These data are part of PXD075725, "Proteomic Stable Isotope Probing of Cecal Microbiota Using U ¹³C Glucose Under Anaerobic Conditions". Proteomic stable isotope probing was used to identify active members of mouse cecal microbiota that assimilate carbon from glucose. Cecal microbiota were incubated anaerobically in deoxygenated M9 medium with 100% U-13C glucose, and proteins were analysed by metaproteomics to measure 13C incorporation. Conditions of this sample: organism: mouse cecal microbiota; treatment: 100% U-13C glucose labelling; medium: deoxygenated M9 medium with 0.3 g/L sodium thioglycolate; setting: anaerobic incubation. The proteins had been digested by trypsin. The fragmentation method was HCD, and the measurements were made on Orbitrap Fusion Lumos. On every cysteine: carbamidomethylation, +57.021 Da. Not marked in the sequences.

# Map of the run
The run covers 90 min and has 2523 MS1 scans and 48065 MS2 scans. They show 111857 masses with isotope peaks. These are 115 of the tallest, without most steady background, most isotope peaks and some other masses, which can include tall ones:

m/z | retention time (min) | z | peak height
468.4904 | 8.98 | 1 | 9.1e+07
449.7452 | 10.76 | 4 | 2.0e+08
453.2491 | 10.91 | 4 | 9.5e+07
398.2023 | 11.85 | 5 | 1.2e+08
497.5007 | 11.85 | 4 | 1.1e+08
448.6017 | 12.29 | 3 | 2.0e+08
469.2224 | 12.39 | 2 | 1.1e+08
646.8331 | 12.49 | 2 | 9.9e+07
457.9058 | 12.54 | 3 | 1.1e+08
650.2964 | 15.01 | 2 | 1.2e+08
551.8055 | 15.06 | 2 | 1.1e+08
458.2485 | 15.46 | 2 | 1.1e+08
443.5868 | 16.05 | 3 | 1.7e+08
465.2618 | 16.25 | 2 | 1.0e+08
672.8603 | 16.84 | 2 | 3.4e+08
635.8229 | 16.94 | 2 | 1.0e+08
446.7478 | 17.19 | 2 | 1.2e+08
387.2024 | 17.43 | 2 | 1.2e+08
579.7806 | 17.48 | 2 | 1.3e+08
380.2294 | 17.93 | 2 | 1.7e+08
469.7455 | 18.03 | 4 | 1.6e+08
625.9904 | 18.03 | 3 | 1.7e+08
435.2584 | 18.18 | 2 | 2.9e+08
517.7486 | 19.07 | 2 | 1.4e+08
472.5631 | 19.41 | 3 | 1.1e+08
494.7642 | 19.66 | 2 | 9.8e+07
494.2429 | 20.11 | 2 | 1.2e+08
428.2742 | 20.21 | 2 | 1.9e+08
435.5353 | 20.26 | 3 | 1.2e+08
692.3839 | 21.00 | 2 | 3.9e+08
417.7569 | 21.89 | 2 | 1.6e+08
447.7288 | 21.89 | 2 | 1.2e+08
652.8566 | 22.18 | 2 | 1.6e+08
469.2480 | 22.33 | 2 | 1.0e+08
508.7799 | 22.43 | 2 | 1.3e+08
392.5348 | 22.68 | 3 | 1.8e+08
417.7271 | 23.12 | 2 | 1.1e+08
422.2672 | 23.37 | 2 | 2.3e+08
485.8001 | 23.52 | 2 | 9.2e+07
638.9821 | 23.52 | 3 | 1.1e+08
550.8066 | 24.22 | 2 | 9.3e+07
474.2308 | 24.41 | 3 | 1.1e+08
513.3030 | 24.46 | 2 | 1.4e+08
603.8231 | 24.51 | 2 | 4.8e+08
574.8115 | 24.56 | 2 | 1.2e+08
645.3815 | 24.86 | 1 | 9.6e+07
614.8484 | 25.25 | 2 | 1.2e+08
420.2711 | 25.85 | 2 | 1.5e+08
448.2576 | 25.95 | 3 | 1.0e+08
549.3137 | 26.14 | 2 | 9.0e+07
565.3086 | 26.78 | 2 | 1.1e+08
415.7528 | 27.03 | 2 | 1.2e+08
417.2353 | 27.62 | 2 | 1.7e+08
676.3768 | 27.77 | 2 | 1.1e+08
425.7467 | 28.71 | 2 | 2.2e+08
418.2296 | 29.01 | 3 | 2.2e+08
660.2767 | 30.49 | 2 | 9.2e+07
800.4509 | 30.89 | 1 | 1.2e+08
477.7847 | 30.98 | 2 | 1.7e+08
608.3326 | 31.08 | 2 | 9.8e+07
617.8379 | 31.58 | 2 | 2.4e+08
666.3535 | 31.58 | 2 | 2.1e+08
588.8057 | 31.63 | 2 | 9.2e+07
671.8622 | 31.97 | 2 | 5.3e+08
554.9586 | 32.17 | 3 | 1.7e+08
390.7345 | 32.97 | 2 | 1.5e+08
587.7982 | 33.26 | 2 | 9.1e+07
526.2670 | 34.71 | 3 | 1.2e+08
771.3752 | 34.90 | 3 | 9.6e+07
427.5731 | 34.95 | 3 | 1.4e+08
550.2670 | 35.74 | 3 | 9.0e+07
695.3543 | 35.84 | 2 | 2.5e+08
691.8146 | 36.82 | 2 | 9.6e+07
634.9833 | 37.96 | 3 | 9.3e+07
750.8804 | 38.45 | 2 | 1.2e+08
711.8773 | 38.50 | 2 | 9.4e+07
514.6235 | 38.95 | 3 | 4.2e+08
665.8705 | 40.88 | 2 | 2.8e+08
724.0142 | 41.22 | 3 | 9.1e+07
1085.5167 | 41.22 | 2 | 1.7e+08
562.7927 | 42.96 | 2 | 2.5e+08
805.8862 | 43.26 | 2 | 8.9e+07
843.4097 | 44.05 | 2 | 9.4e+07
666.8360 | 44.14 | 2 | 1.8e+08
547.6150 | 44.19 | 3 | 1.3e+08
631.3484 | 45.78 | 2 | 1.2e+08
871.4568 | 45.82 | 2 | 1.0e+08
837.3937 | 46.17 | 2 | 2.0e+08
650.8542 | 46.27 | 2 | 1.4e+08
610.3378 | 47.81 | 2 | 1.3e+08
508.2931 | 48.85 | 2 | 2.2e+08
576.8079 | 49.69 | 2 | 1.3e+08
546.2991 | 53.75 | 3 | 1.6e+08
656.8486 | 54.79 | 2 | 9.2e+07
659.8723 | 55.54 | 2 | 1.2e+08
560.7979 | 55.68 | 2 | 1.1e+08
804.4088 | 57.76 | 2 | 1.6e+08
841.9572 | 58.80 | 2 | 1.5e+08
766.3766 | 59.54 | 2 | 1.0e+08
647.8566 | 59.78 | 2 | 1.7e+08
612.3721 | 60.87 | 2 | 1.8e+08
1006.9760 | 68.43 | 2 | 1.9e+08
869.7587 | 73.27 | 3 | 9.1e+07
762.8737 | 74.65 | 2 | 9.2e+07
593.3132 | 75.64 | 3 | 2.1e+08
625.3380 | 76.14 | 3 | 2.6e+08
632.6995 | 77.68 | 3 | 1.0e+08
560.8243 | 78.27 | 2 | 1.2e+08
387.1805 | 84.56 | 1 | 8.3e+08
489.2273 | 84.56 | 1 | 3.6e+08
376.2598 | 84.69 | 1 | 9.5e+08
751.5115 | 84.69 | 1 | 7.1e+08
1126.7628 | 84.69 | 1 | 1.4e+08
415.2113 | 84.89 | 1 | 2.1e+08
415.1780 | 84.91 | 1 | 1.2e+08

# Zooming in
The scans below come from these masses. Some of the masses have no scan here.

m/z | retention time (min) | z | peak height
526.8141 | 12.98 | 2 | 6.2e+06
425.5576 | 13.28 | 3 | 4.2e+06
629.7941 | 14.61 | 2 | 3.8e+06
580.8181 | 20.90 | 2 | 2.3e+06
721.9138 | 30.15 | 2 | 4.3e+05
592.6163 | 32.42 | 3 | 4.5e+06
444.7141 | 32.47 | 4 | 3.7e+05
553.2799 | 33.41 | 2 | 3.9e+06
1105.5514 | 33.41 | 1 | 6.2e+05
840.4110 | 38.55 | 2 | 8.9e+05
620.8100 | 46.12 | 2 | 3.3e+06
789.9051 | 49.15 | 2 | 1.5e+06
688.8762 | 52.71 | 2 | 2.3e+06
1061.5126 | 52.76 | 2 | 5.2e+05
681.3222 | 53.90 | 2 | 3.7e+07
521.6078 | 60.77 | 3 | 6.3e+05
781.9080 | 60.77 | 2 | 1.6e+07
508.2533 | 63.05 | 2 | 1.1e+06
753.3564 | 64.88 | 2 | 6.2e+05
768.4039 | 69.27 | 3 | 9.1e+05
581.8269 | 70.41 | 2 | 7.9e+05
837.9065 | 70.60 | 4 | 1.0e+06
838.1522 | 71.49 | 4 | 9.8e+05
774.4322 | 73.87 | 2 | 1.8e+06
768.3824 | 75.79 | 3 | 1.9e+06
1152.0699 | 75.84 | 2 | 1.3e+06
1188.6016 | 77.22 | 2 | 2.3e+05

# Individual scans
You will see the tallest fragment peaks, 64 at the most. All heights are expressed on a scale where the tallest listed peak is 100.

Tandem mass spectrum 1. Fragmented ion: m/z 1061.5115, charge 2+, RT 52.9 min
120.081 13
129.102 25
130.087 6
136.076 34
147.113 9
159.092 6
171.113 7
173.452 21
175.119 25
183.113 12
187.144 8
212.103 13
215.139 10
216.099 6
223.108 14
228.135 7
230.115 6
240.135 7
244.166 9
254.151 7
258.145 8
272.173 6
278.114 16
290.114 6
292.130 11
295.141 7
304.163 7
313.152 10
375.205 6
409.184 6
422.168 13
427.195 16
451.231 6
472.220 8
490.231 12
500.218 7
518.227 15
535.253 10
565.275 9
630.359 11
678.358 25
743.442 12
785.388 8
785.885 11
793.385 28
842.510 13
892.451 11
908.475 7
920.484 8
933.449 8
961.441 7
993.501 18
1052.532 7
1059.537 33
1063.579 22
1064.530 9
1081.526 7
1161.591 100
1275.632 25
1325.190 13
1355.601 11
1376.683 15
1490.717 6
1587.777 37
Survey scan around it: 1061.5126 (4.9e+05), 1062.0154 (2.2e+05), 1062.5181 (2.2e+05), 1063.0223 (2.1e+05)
Peaks accounted for:
y1 +R	175.119
y2 +E	304.163
y3 +F	451.231
y4 +N	565.275
y5 +L	678.358
y6 +D	793.385
y7 +V	892.451
y8 +T	993.501
y9 +A	1064.530
y10 +P	1161.591
y11 +N	1275.632
y12 +T	1376.683
y13 +N	1490.717
y14 +P	1587.777
b2 +IG	171.113
b3 +S	258.145
b5 +YN	535.253
b9	961.441
y14-H2O^2	785.388
y14-NH3^2	785.885
b3-H2O	240.135
b5-NH3	518.227
a9	933.449
internal NP	212.103
internal NT	216.099
internal LN	228.135
internal YN	278.114
internal PNT-H2O	295.141
internal PNT	313.152
internal LNF	375.205
internal GSYN	422.168
internal NPNT	427.195
internal DLNF	490.231
immonium F	120.081
immonium Y	136.076
Top candidate: IGSYNPNTNPATVDLNFER
Confidence: firm

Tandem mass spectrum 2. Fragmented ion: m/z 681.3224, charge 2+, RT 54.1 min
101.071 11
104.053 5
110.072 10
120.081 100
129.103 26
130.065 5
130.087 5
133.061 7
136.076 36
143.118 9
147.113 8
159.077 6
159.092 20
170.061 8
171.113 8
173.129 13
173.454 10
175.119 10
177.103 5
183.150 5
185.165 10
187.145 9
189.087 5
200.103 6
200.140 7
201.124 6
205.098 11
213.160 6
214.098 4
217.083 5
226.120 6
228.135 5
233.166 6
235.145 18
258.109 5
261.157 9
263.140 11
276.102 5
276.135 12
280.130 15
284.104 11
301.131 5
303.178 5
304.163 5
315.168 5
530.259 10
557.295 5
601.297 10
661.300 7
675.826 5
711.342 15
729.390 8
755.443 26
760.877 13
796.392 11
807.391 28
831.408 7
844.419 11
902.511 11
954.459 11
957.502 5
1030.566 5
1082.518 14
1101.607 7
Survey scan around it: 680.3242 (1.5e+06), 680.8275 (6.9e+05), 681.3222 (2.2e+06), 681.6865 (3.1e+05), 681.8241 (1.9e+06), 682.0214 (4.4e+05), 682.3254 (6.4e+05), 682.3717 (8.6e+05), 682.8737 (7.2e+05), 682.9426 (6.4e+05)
Peaks accounted for: nothing assigned
Top candidate: unknown

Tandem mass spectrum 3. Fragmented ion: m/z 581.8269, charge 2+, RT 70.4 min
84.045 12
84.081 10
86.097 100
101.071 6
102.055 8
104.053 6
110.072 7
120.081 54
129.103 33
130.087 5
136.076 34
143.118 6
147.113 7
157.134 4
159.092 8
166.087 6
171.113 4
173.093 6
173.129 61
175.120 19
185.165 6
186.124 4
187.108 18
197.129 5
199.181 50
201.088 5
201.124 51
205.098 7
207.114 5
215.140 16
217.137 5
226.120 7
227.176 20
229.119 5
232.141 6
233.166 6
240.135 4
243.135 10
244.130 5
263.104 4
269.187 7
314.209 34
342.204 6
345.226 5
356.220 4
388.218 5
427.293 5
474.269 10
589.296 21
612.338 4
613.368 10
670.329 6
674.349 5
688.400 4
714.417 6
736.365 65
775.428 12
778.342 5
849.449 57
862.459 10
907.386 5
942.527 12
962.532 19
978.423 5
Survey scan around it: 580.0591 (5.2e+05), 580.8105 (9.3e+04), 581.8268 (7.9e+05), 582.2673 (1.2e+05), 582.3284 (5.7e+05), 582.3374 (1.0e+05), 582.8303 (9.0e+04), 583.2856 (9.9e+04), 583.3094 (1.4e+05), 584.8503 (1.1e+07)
Peaks accounted for:
y1 +R	175.120
y2 +G	232.141
y3 +I	345.226
y4 +E	474.269
y5 +D	589.296
y6 +F	736.365
y7 +L	849.449
y8 +I	962.532
b2 +SL	201.124
b3 +I	314.209
b4 +L	427.293
a2	173.129
internal IG-CO	143.118
internal IG	171.113
internal LI-CO	199.181
internal EI-CO	215.140
internal LI	227.176
internal EI	243.135
internal FD	263.104
immonium E-H2O	84.045
immonium L/I	86.097
immonium E	102.055
immonium F	120.081
Top candidate: SLILFDEIGR
Confidence: tentative
Not ruled out: SLILFDELGR, tentative

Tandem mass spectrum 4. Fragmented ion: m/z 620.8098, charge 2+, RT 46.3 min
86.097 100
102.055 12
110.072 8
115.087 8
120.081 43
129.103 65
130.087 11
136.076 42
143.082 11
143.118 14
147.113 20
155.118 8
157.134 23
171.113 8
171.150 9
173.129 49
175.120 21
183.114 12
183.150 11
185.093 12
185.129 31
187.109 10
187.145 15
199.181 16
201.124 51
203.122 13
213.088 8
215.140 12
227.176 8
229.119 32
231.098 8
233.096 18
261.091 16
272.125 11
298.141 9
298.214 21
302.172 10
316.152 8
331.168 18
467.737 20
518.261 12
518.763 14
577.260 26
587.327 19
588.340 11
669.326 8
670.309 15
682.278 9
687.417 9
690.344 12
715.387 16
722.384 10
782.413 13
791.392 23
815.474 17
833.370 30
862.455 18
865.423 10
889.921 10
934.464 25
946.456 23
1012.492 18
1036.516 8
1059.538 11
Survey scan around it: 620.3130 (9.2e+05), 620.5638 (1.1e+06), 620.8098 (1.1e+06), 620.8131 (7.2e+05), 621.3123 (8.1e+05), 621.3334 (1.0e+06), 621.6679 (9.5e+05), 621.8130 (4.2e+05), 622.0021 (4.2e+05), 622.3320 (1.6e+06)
Peaks accounted for:
y1 +K	147.113
y5	669.326
y6 +L	782.413
y8 +TE	1012.492
b2 +ID	229.119
y1-H2O	129.103
y1-NH3	130.087
a2	201.124
a3	302.172
immonium L/I	86.097
immonium E	102.055
immonium Y	136.076
Top candidate: IDTELVEMYK
Confidence: good

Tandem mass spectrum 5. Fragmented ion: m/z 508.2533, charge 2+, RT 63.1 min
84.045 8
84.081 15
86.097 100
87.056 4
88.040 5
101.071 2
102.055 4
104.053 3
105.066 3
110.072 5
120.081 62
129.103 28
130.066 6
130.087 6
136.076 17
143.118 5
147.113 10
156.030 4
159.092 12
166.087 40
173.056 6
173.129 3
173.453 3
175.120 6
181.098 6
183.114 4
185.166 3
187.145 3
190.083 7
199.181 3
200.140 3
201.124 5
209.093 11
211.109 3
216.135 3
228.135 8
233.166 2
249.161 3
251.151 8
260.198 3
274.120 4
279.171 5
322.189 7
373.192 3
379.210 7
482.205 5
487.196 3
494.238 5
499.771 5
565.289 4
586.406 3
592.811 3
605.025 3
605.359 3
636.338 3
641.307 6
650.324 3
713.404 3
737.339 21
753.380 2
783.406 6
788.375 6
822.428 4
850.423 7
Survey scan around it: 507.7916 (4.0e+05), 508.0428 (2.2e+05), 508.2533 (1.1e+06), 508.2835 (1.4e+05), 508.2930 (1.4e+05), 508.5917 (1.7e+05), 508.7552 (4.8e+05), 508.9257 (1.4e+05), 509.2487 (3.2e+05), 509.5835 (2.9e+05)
Peaks accounted for:
y1 +F	166.087
y2 +L	279.171
b2 +IH	251.151
b3 +A	322.189
b4 +G	379.210
b5 +W	565.289
b7 +GD	737.339
b8 +L	850.423
a8	822.428
internal GD	173.056
immonium L/I	86.097
immonium D	88.040
immonium H	110.072
immonium F	120.081
immonium W	159.092
Top candidate: IHAGWGDLF
Confidence: firm

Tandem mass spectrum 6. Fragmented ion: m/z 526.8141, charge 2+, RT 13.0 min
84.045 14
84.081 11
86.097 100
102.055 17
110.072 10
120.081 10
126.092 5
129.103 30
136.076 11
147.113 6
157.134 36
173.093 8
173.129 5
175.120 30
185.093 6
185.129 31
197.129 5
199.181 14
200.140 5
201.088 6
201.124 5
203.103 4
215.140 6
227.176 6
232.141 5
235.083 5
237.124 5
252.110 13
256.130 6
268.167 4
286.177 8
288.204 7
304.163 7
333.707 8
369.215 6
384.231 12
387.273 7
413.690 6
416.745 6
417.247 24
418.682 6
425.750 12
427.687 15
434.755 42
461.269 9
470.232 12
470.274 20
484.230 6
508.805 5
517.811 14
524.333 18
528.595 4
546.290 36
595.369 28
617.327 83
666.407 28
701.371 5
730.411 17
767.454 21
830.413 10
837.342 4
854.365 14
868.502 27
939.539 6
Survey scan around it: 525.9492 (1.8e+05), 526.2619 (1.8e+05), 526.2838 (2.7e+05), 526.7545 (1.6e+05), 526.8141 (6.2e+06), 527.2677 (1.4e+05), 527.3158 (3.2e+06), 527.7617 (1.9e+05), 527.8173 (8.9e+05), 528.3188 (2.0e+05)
Peaks accounted for:
y1 +R	175.120
y2 +L	288.204
y3 +V	387.273
y4 +H	524.333
y5 +A	595.369
y6 +A	666.407
y6^2	333.707
y7 +T	767.454
y7^2	384.231
y8 +T	868.502
y8^2	434.755
y9 +A	939.539
y9^2	470.274
b2 +LA	185.129
b3 +T	286.177
y8-H2O^2	425.750
y9-H2O^2	461.269
b3-H2O	268.167
b4-H2O	369.215
a2	157.134
parent-H2O^2	517.811
internal AT	173.093
internal TT-H2O	185.093
internal TT	203.103
immonium L/I	86.097
immonium H	110.072
Top candidate: LATTAAHVLR
Confidence: firm

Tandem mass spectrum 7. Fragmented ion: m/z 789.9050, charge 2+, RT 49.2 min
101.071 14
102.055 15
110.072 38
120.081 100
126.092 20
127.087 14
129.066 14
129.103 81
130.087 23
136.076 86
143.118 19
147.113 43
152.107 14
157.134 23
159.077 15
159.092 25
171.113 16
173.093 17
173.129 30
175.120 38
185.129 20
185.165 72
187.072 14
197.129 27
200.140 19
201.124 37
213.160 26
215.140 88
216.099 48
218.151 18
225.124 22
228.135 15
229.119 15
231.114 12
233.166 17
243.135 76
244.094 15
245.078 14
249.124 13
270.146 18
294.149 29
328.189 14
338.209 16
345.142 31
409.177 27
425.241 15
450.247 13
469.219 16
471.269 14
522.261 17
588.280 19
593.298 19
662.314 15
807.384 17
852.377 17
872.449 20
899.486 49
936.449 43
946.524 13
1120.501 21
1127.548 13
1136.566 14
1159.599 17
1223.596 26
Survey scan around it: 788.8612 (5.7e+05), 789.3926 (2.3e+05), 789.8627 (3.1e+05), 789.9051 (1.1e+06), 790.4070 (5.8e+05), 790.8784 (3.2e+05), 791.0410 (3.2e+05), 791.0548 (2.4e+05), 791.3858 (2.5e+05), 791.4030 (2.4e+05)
Peaks accounted for:
y1 +K	147.113
y2 +M(+15.99)	294.149
y3 +D	409.177
y4 +L	522.261
y5 +A	593.298
y8 +SQQ	936.449
y10 +SL	1136.566
y11 +S	1223.596
b2 +EL	243.135
y1-H2O	129.103
y1-NH3	130.087
y8-CH4SO	872.449
y11-CH4SO	1159.599
b2-H2O	225.124
b3-H2O	338.209
b4-H2O	425.241
a1	102.055
a2	215.140
immonium Q	101.071
Top candidate: ELISSLSQQALDM(+15.99)K
Confidence: firm

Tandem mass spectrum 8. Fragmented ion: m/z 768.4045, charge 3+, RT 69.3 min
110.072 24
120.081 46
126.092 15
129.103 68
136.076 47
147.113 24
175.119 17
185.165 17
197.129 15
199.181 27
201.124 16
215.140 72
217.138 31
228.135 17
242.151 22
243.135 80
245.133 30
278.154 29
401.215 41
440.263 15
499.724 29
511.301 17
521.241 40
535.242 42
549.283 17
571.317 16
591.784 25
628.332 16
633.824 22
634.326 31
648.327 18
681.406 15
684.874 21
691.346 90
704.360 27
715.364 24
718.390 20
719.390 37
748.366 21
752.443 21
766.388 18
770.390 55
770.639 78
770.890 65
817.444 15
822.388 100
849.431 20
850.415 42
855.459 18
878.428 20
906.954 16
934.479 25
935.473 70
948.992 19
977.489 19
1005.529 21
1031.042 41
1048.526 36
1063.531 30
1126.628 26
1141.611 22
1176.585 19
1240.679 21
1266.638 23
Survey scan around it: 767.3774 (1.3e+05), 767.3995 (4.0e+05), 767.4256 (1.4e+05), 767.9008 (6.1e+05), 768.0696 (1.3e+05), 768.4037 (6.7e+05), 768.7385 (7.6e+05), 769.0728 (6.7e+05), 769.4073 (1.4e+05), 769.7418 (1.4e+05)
Peaks accounted for:
y1 +K	147.113
y2 +M	278.154
y5 +GAD	521.241
y6 +L	634.326
y7 +G	691.346
y8 +M	822.388
y9 +I	935.473
y10 +Q	1063.531
y20^2	1031.042
b2 +IE	243.135
b11	1141.611
b12 +V	1240.679
b13^2 +Q	684.874
y1-H2O	129.103
a2	215.140
internal GLG	228.135
internal LGA	242.151
Top candidate: IETGIVKVGDEVQIMGLGADMK
Confidence: good
Likely co-fragmented peptide: MLLQAQMFGLPER/2 at m/z 767.40, with y1 175.119, b2 245.133, y3 401.215, y6 718.390, y7 849.431, y8 977.489, y9 1048.526, y10 1176.585

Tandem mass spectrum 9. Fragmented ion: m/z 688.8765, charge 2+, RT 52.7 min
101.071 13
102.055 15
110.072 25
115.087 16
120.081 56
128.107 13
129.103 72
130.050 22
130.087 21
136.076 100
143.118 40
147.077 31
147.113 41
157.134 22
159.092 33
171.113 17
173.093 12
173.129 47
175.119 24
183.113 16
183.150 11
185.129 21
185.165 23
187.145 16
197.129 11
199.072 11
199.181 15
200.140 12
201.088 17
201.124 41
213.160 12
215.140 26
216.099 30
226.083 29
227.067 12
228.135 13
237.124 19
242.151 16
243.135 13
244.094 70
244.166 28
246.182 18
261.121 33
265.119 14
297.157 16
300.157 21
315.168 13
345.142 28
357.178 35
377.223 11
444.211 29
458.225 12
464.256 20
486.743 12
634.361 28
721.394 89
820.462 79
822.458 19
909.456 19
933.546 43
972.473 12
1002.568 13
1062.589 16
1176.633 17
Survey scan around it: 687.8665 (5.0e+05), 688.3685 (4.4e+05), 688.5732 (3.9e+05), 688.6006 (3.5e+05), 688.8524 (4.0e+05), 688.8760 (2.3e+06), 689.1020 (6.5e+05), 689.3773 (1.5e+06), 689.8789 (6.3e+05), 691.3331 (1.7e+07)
Peaks accounted for:
y1 +K	147.113
y2 +V	246.182
y3 +M	377.223
y4 +S	464.256
y6 +GL	634.361
y7 +S	721.394
y8 +V	820.462
y9 +L	933.546
y10 +E	1062.589
y11 +N	1176.633
b2 +VT	201.124
b3 +N	315.168
b4 +E	444.211
y1-H2O	129.103
y1-NH3	130.087
b2-H2O	183.113
b3-H2O	297.157
a2	173.129
internal TNE	345.142
internal NEL	357.178
internal TNEL	458.225
immonium E	102.055
Top candidate: VTNELVSGLSMVK
Confidence: firm

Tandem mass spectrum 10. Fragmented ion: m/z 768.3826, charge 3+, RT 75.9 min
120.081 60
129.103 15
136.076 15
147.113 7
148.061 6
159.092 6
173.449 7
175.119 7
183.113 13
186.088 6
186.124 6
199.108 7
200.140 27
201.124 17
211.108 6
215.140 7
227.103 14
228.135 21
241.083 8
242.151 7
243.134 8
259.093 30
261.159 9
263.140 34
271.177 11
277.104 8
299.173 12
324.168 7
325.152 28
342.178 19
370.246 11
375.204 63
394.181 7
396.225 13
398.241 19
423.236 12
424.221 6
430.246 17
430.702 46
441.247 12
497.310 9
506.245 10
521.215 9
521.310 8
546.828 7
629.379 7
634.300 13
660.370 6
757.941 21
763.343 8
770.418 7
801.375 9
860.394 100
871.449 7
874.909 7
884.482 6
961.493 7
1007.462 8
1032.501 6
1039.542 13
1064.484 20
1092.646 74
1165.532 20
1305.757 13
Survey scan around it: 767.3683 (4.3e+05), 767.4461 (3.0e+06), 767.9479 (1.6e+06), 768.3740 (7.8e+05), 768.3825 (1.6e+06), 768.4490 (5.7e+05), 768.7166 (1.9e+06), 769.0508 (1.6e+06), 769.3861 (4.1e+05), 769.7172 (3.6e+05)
Peaks accounted for:
y1 +R	175.119
y4 +CEG	521.215
y5 +I	634.300
y6 +E	763.343
y7 +P	860.394
y7^2	430.702
y8 +F	1007.462
y9 +G	1064.484
y10 +T	1165.532
b3 +GAG	186.088
b4 +L	299.173
b5 +V	398.241
b6 +V	497.310
b11	1039.542
a4	271.177
a5	370.246
internal AGL	242.151
immonium F	120.081
Top candidate: GAGLVVADIQDVTGFPEICEGR
Confidence: firm

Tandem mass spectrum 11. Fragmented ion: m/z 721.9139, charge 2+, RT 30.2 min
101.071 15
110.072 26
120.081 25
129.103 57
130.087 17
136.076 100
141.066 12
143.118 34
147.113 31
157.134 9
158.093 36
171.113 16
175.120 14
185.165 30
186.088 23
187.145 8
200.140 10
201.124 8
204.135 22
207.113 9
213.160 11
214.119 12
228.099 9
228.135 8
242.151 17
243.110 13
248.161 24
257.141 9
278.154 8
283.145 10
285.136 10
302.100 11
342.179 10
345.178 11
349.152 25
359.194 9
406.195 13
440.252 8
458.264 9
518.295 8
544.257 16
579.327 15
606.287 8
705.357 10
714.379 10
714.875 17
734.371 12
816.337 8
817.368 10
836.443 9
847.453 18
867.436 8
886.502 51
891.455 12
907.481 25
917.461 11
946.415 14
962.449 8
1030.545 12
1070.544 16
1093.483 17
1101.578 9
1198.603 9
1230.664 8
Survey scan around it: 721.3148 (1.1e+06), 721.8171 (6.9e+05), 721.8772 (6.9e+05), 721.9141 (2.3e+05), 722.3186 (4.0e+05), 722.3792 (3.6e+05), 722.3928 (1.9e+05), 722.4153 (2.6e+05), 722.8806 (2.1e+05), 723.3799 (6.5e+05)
Peaks accounted for:
y1 +K	147.113
y2 +G	204.135
y5 +TVN	518.295
y9	886.502
y13	1230.664
b2 +VI	213.160
b5 +SSA	458.264
y1-H2O	129.103
y1-NH3	130.087
b5-H2O	440.252
a2	185.165
Top candidate: VISSAVPTAVTVNGK
Confidence: good
Likely co-fragmented peptide: NAYFECIHEMK/2 at m/z 721.32, with b2 186.088, y2 278.154, b3 349.152, y4 544.257, y6 817.368, y7 946.415, y8 1093.483

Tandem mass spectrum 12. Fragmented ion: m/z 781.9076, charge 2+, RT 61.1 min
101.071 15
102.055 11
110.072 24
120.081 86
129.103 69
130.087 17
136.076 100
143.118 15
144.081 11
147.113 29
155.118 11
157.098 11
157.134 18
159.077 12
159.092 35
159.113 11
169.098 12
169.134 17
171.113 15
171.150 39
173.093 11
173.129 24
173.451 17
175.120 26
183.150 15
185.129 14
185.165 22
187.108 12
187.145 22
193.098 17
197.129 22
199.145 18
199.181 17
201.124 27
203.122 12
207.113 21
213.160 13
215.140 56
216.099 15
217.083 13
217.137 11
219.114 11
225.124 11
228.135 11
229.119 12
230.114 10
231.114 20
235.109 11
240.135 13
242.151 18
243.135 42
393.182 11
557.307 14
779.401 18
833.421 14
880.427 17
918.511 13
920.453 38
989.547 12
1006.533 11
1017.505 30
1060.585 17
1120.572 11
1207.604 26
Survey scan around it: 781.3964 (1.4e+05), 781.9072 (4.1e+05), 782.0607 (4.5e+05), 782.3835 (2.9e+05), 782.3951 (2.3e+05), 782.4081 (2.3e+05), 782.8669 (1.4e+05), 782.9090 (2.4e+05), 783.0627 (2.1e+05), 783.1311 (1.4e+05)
Relative to scan 7, this peptide measures about 15.99 Da lighter. The peaks in common include scan 7's b2 and y1. Moved by the same mass: scan 7's y3 to 393.182, y8 to 920.453, y10 to 1120.572, y11 to 1207.604.
Peaks accounted for:
y1 +K	147.113
y3 +DM	393.182
y7	833.421
y8 +S	920.453
y10 +SL	1120.572
y11 +S	1207.604
b2 +EL	243.135
y1-H2O	129.103
y1-NH3	130.087
b2-H2O	225.124
a1	102.055
a2	215.140
immonium Q	101.071
Top candidate: ELISSLSQQALDMK
Confidence: firm

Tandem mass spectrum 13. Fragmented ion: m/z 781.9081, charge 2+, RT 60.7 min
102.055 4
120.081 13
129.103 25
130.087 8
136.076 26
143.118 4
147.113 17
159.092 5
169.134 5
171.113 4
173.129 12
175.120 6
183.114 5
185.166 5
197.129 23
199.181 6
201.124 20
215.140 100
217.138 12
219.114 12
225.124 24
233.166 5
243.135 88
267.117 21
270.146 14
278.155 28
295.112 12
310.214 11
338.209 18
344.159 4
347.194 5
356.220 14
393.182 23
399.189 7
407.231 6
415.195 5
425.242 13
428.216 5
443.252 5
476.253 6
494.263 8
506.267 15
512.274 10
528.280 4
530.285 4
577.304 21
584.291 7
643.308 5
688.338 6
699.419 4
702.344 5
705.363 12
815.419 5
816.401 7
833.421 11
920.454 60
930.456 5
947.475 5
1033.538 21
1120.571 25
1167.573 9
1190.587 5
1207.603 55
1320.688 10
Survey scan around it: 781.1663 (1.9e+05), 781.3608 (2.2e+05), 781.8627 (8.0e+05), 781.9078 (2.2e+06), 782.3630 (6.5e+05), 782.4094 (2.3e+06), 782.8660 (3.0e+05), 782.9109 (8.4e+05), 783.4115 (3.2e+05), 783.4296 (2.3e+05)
Same precursor as scan 12 and at about the same time. Recurring here: scan 12's b2, y1, y3, y7, y8, y10 and y11.
Peaks accounted for:
y1 +K	147.113
y2 +M	278.155
y3 +D	393.182
y4 +L	506.267
y5 +A	577.304
y6 +Q	705.363
y7 +Q	833.421
y8 +S	920.454
y9 +L	1033.538
y10 +S	1120.571
y11 +S	1207.603
y12 +I	1320.688
b2 +EL	243.135
b3 +I	356.220
b4 +S	443.252
b5 +S	530.285
y1-H2O	129.103
y1-NH3	130.087
y6-NH3	688.338
y7-NH3	816.401
y11-NH3	1190.587
b2-H2O	225.124
b3-H2O	338.209
b4-H2O	425.242
b5-H2O	512.274
a1	102.055
a2	215.140
internal IS-CO	173.129
internal IS-H2O	183.114
internal IS	201.124
internal SQQ	344.159
internal SQQA	415.195
internal QALD	428.216
Top candidate: ELISSLSQQALDMK
Confidence: firm

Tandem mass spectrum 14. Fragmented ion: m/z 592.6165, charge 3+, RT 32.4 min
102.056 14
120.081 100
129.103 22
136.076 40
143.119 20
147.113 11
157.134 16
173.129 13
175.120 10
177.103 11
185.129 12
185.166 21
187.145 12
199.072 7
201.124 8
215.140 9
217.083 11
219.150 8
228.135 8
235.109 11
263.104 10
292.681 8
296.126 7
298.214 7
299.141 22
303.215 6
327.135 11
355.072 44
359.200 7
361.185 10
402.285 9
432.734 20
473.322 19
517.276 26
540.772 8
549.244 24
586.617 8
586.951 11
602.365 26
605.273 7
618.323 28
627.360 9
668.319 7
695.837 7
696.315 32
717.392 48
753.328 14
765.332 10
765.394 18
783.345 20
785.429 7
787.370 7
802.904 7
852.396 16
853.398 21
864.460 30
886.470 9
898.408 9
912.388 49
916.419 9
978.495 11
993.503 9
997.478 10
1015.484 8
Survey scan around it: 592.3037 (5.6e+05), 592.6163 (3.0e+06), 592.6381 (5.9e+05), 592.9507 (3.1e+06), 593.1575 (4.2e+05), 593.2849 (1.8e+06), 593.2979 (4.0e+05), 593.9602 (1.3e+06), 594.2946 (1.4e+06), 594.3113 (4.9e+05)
Peaks accounted for:
y1 +K	147.113
y2 +R	303.215
y3 +V	402.285
y4 +A	473.322
y5 +E	602.365
y6 +D	717.392
y6^2	359.200
y7 +F	864.460
y7^2	432.734
y8 +E	993.503
y9^2 +S	540.772
b5	549.244
b6 +F	696.315
b7 +S	783.345
b8 +E	912.388
y1-H2O	129.103
y5-H2O^2	292.681
b7-H2O	765.332
a6	668.319
parent-H2O^3	586.617
internal SE-H2O	199.072
internal SE	217.083
internal FS	235.109
internal FD	263.104
immonium E	102.056
immonium F	120.081
immonium Y	136.076
parent-H2O^3+i	586.951
Top candidate: RYDGGFSEFDEAVRK
Confidence: firm

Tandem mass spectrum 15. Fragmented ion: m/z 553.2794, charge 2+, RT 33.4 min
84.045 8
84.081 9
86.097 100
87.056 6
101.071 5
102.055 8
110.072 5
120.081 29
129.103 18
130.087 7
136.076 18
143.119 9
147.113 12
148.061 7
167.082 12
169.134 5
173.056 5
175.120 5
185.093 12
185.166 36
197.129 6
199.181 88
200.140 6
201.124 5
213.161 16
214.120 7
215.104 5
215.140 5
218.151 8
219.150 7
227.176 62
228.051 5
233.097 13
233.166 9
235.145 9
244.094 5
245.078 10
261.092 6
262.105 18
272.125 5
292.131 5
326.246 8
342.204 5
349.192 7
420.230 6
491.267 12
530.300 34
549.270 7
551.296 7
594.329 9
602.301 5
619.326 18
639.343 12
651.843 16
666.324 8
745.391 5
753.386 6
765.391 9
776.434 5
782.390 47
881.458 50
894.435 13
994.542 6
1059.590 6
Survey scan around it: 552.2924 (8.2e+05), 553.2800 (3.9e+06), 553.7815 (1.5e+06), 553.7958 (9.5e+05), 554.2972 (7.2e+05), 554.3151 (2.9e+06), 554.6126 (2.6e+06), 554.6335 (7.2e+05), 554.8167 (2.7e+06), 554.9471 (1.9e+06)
Peaks accounted for:
y1 +E	148.061
y2 +N	262.105
b5	549.270
b7 +PV	745.391
y2-H2O	244.094
y2-NH3	245.078
a1	101.071
immonium E-H2O	84.045
immonium N	87.056
immonium E	102.055
immonium Y	136.076
Top candidate: QASVYPVVNE
Confidence: good

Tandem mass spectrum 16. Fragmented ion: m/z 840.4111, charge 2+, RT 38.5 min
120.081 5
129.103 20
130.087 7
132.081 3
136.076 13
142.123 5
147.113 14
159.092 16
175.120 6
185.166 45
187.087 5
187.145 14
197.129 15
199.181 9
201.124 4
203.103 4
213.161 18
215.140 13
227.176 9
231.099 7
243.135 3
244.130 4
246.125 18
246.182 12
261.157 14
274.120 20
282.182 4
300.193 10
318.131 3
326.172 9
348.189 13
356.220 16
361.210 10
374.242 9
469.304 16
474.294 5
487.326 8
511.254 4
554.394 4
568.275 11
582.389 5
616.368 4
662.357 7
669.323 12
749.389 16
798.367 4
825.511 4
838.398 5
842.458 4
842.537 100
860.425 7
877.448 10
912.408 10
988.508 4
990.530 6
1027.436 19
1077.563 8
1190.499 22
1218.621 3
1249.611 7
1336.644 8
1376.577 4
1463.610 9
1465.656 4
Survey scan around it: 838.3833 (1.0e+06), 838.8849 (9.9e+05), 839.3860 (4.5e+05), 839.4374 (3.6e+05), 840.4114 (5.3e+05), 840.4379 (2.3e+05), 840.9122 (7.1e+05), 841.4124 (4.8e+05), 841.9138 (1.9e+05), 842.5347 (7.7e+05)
Peaks accounted for: nothing assigned
Top candidate: unidentified

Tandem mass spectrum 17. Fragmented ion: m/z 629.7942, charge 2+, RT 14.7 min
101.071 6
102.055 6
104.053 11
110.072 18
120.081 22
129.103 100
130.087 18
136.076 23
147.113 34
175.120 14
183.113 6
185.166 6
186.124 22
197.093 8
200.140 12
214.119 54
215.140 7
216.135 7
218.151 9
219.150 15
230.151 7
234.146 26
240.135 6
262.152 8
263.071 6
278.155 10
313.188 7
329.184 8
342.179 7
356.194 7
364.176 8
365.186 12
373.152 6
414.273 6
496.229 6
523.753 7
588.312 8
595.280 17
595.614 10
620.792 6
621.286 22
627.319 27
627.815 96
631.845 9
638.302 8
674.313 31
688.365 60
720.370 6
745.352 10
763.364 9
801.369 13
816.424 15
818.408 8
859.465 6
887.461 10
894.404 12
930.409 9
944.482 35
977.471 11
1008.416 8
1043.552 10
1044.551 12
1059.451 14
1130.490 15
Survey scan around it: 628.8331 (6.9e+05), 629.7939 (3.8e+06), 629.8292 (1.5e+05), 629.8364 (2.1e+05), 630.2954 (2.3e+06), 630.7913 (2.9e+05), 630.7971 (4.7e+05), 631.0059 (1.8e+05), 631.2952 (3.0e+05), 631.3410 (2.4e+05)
Peaks accounted for:
y1 +K	147.113
y2 +S	234.146
y3 +M	365.186
y4 +M	496.229
y6 +AA	638.302
y7 +Y	801.369
y8 +E	930.409
y9 +E	1059.451
y10 +A	1130.490
b2 +KA	200.140
b3 +E	329.184
b5 +EY	621.286
b7 +AA	763.364
b8 +M	894.404
y1-H2O	129.103
y1-NH3	130.087
y2-H2O	216.135
b2-NH3	183.113
b6-H2O	674.313
b7-H2O	745.352
b9-NH3	1008.416
parent-H2O^2	620.792
immonium E	102.055
immonium M	104.053
immonium Y	136.076
Top candidate: KAEEYAAMMSK
Confidence: firm

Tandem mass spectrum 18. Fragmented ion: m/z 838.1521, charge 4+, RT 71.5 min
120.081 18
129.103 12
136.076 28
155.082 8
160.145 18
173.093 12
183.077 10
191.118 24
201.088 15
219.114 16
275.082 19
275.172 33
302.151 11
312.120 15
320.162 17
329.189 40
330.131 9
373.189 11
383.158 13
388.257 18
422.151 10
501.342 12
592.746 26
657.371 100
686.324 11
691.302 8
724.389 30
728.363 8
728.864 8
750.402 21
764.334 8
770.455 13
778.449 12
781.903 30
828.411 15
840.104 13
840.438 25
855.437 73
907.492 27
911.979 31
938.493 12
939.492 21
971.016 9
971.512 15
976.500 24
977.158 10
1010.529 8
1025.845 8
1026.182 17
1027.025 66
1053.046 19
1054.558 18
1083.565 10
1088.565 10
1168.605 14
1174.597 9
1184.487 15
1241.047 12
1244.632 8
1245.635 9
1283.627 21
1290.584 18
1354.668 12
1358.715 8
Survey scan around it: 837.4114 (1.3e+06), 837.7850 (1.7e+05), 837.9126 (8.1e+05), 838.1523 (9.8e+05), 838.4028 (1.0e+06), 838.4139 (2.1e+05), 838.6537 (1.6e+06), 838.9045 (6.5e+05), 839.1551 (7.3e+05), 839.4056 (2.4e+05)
Peaks accounted for:
y6	657.371
y6^2	329.189
y7 +I	770.455
y13^2	724.389
y14^2 +N(+0.98)	781.903
y15^2 +F	855.437
y16^2 +L	911.979
y17^2 +E	976.500
y18^2 +T	1027.025
y19^2 +I	1083.565
y26^3	1025.845
b2 +CN	275.082
b3 +F	422.151
b9	1184.487
b9^2	592.746
b12^2 +ITE	764.334
b20^2	1241.047
b21^2 +V	1290.584
b11-NH3^2	691.302
immonium F	120.081
immonium Y	136.076
y26^3+i	1026.182
Top candidate: CNFNYNKNEITELFN(+0.98)GRDSYVIPNTGLR
Confidence: good

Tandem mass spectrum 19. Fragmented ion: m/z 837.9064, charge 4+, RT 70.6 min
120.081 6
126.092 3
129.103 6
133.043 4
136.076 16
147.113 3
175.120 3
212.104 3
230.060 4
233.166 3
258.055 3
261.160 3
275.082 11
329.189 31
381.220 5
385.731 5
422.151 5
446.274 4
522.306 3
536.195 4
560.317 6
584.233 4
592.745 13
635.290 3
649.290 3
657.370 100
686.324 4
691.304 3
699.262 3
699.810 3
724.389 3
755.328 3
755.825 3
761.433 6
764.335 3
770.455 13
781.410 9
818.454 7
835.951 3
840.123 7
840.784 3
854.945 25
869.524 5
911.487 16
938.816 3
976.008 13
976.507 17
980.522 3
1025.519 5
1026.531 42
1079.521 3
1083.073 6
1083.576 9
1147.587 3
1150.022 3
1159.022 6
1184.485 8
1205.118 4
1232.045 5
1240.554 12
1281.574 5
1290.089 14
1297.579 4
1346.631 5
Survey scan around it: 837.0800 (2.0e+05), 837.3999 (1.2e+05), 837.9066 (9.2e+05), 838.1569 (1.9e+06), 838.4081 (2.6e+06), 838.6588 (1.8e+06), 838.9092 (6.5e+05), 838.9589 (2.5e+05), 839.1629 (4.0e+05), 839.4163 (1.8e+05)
Against scan 18, this peptide measures about 0.98 Da lighter. Shared peaks include scan 18's b3, b9, b9^2, b12^2, y6, y6^2, y7 and y13^2. Moved by the same mass, divided by the ion's charge: that scan's b20^2 to 1240.554, b21^2 to 1290.089, y14^2 to 781.410, y15^2 to 854.945, y16^2 to 911.487.
Peaks accounted for:
y1 +R	175.120
y4 +TGL	446.274
y5 +N	560.317
y6 +P	657.370
y6^2	329.189
y7 +I	770.455
y7^2	385.731
y8 +V	869.524
y13^2	724.389
y14^2 +N	781.410
y15^2 +F	854.945
y16^2 +L	911.487
y17^2 +E	976.008
y18^2 +T	1026.531
y19^2 +I	1083.073
y20^2 +E	1147.587
y26^3	1025.519
b2 +CN	275.082
b3 +F	422.151
b4 +N	536.195
b5 +Y	699.262
b9	1184.485
b9^2	592.745
b10 +I	1297.579
b10^2	649.290
b11^2 +T	699.810
b12^2 +E	764.335
b19^2	1159.022
b20^2 +Y	1240.554
b21^2 +V	1290.089
b22^2 +I	1346.631
b2-NH3	258.055
b9-NH3^2	584.233
b11-NH3^2	691.304
b12-H2O^2	755.328
b12-NH3^2	755.825
b19-H2O^2	1150.022
b20-NH3^2	1232.045
b21-NH3^2	1281.574
a1	133.043
internal PN	212.104
internal LF-CO	233.166
internal LF	261.160
immonium F	120.081
immonium Y	136.076
y17^2+i	976.507
y19^2+i	1083.576
Top candidate: CNFNYNKNEITELFNGRDSYVIPNTGLR
Confidence: firm

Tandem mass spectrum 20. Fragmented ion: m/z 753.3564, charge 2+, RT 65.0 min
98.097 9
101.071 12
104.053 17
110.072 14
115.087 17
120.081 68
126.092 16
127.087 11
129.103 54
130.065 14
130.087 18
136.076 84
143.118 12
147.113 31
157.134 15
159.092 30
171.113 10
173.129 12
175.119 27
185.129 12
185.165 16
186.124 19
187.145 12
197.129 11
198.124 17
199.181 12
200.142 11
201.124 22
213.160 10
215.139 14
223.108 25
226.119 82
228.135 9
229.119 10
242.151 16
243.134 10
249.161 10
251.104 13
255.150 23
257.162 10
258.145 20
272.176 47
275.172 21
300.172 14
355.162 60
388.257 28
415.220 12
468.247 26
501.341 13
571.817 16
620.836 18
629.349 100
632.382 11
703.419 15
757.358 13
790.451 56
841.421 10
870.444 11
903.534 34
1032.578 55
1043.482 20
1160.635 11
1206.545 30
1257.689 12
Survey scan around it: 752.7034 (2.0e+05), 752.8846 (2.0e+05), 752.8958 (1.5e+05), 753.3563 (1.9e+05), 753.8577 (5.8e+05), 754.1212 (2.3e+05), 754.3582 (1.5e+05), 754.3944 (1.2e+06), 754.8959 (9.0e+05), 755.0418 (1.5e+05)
Peaks accounted for:
y1 +R	175.119
y6	841.421
y8 +SD	1043.482
y9 +Y	1206.545
b2 +WL	300.172
a2	272.176
immonium Q	101.071
immonium F	120.081
immonium Y	136.076
immonium W	159.092
Top candidate: WLYSDQDIFYR
Confidence: tentative

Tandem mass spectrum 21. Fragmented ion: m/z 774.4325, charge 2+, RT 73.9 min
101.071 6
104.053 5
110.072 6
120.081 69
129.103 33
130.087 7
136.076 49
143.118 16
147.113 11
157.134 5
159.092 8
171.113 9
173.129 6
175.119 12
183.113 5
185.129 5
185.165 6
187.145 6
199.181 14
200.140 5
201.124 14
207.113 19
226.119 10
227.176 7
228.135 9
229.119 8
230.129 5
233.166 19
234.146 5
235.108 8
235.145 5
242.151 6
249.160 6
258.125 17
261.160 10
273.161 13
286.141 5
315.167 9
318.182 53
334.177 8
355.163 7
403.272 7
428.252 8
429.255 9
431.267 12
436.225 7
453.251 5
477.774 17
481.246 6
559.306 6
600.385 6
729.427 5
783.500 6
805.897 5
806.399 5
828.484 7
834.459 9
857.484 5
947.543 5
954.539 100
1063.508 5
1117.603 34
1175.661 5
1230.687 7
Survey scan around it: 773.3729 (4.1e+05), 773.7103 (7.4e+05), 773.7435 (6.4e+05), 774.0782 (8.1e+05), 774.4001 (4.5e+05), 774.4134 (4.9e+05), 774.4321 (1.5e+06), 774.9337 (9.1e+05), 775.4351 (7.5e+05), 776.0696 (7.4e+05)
Peaks accounted for:
y1 +R	175.119
y5	600.385
y6 +E	729.427
y7 +Q	857.484
y8 +P	954.539
y8^2	477.774
y9 +Y	1117.603
y9^2	559.306
y10 +I	1230.687
b2 +GL	171.113
b3 +F	318.182
b4 +I	431.267
a2	143.118
a4	403.272
internal PQ	226.119
internal LF-CO	233.166
internal LF	261.160
internal PQE	355.163
immonium Q	101.071
immonium F	120.081
immonium Y	136.076
Top candidate: GLFIYPQELVNVR
Confidence: firm

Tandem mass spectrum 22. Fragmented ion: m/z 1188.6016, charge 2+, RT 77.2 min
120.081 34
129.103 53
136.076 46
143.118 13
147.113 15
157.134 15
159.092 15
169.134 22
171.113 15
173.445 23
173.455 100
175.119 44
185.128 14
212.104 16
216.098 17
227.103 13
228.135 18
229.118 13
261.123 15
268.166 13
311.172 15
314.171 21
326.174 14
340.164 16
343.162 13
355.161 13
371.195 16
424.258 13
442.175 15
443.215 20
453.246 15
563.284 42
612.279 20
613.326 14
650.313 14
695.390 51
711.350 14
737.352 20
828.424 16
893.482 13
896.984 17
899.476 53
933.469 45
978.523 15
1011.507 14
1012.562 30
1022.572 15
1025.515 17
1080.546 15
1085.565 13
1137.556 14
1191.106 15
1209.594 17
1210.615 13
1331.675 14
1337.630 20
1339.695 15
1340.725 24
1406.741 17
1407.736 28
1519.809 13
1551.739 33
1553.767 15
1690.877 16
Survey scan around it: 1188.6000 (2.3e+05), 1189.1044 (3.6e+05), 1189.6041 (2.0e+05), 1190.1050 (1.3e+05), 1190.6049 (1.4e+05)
Peaks accounted for:
y1 +K	147.113
y5	563.284
y6 +S	650.313
y7 +S	737.352
y9 +PV	933.469
y10 +F	1080.546
y11 +G	1137.556
y13 +EA	1337.630
b2 +AL	185.128
b3 +E	314.171
b4 +E	443.215
b6 +LG	613.326
y1-H2O	129.103
a2	157.134
internal GVDV	371.195
immonium F	120.081
Top candidate: ALEELGVDVIEAGFPVSSPGDFK
Confidence: firm

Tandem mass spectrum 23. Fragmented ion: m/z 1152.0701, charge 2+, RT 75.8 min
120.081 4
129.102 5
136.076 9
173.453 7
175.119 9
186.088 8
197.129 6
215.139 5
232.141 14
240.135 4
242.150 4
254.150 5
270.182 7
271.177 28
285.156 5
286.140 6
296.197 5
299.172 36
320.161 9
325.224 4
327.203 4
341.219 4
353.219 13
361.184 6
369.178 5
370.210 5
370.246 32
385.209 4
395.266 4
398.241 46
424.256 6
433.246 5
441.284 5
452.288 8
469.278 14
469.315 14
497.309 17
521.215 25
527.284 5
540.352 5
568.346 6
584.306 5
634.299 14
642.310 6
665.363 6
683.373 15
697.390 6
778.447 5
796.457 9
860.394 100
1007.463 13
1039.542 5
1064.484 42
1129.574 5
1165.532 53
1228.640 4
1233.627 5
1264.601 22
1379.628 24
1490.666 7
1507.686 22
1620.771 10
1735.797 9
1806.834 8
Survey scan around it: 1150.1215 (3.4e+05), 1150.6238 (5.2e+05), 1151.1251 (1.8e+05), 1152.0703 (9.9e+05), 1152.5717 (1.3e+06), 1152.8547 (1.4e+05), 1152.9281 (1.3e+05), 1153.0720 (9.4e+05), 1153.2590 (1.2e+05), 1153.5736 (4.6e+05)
Same neutral mass as scan 10, in a different charge state and at about the same time. Shared peaks include that scan's b11, y1, y4, y5, y7, y8, y9 and y10.
Peaks accounted for:
y1 +R	175.119
y2 +G	232.141
y3 +E	361.184
y4 +C	521.215
y5 +I	634.299
y7 +PE	860.394
y8 +F	1007.463
y9 +G	1064.484
y10 +T	1165.532
y11 +V	1264.601
y12 +D	1379.628
y13 +Q	1507.686
y14 +I	1620.771
y15 +D	1735.797
y16 +A	1806.834
b3 +GAG	186.088
b4 +L	299.172
b5 +V	398.241
b6 +V	497.309
b7 +A	568.346
b8 +D	683.373
b9 +I	796.457
b11 +QD	1039.542
y13-NH3	1490.666
b8-H2O	665.363
b9-H2O	778.447
a4	271.177
a5	370.246
a6	469.315
a7	540.352
internal IQ	242.150
internal GLV	270.182
internal VAD	286.140
internal AGLV	341.219
internal VVAD	385.209
immonium F	120.081
Top candidate: GAGLVVADIQDVTGFPEICEGR
Confidence: firm

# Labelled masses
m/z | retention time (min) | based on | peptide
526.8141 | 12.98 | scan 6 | LATTAAHVLR
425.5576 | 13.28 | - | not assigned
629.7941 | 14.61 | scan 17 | KAEEYAAMMSK
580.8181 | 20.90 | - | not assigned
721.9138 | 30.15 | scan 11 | VISSAVPTAVTVNGK
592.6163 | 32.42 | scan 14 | RYDGGFSEFDEAVRK
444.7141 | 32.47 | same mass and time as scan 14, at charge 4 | RYDGGFSEFDEAVRK
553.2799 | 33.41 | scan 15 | QASVYPVVNE
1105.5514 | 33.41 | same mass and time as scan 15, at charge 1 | QASVYPVVNE
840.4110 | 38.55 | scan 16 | not assigned
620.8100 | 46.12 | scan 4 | IDTELVEMYK
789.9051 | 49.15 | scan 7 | ELISSLSQQALDM(+15.99)K
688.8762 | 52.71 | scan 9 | VTNELVSGLSMVK
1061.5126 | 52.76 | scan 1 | IGSYNPNTNPATVDLNFER
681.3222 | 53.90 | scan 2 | not assigned
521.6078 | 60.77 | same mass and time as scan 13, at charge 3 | ELISSLSQQALDMK
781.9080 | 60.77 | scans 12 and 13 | ELISSLSQQALDMK
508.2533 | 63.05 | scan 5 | IHAGWGDLF
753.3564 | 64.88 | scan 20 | WLYSDQDIFYR (only a guess)
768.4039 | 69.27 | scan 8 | IETGIVKVGDEVQIMGLGADMK
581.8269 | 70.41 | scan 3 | SLILFDEIGR (I or L uncertain)
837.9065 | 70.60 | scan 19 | CNFNYNKNEITELFNGRDSYVIPNTGLR
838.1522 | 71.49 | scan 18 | CNFNYNKNEITELFN(+0.98)GRDSYVIPNTGLR
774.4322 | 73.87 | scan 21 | GLFIYPQELVNVR
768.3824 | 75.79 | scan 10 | GAGLVVADIQDVTGFPEICEGR
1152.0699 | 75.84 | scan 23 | GAGLVVADIQDVTGFPEICEGR
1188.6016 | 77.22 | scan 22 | ALEELGVDVIEAGFPVSSPGDFK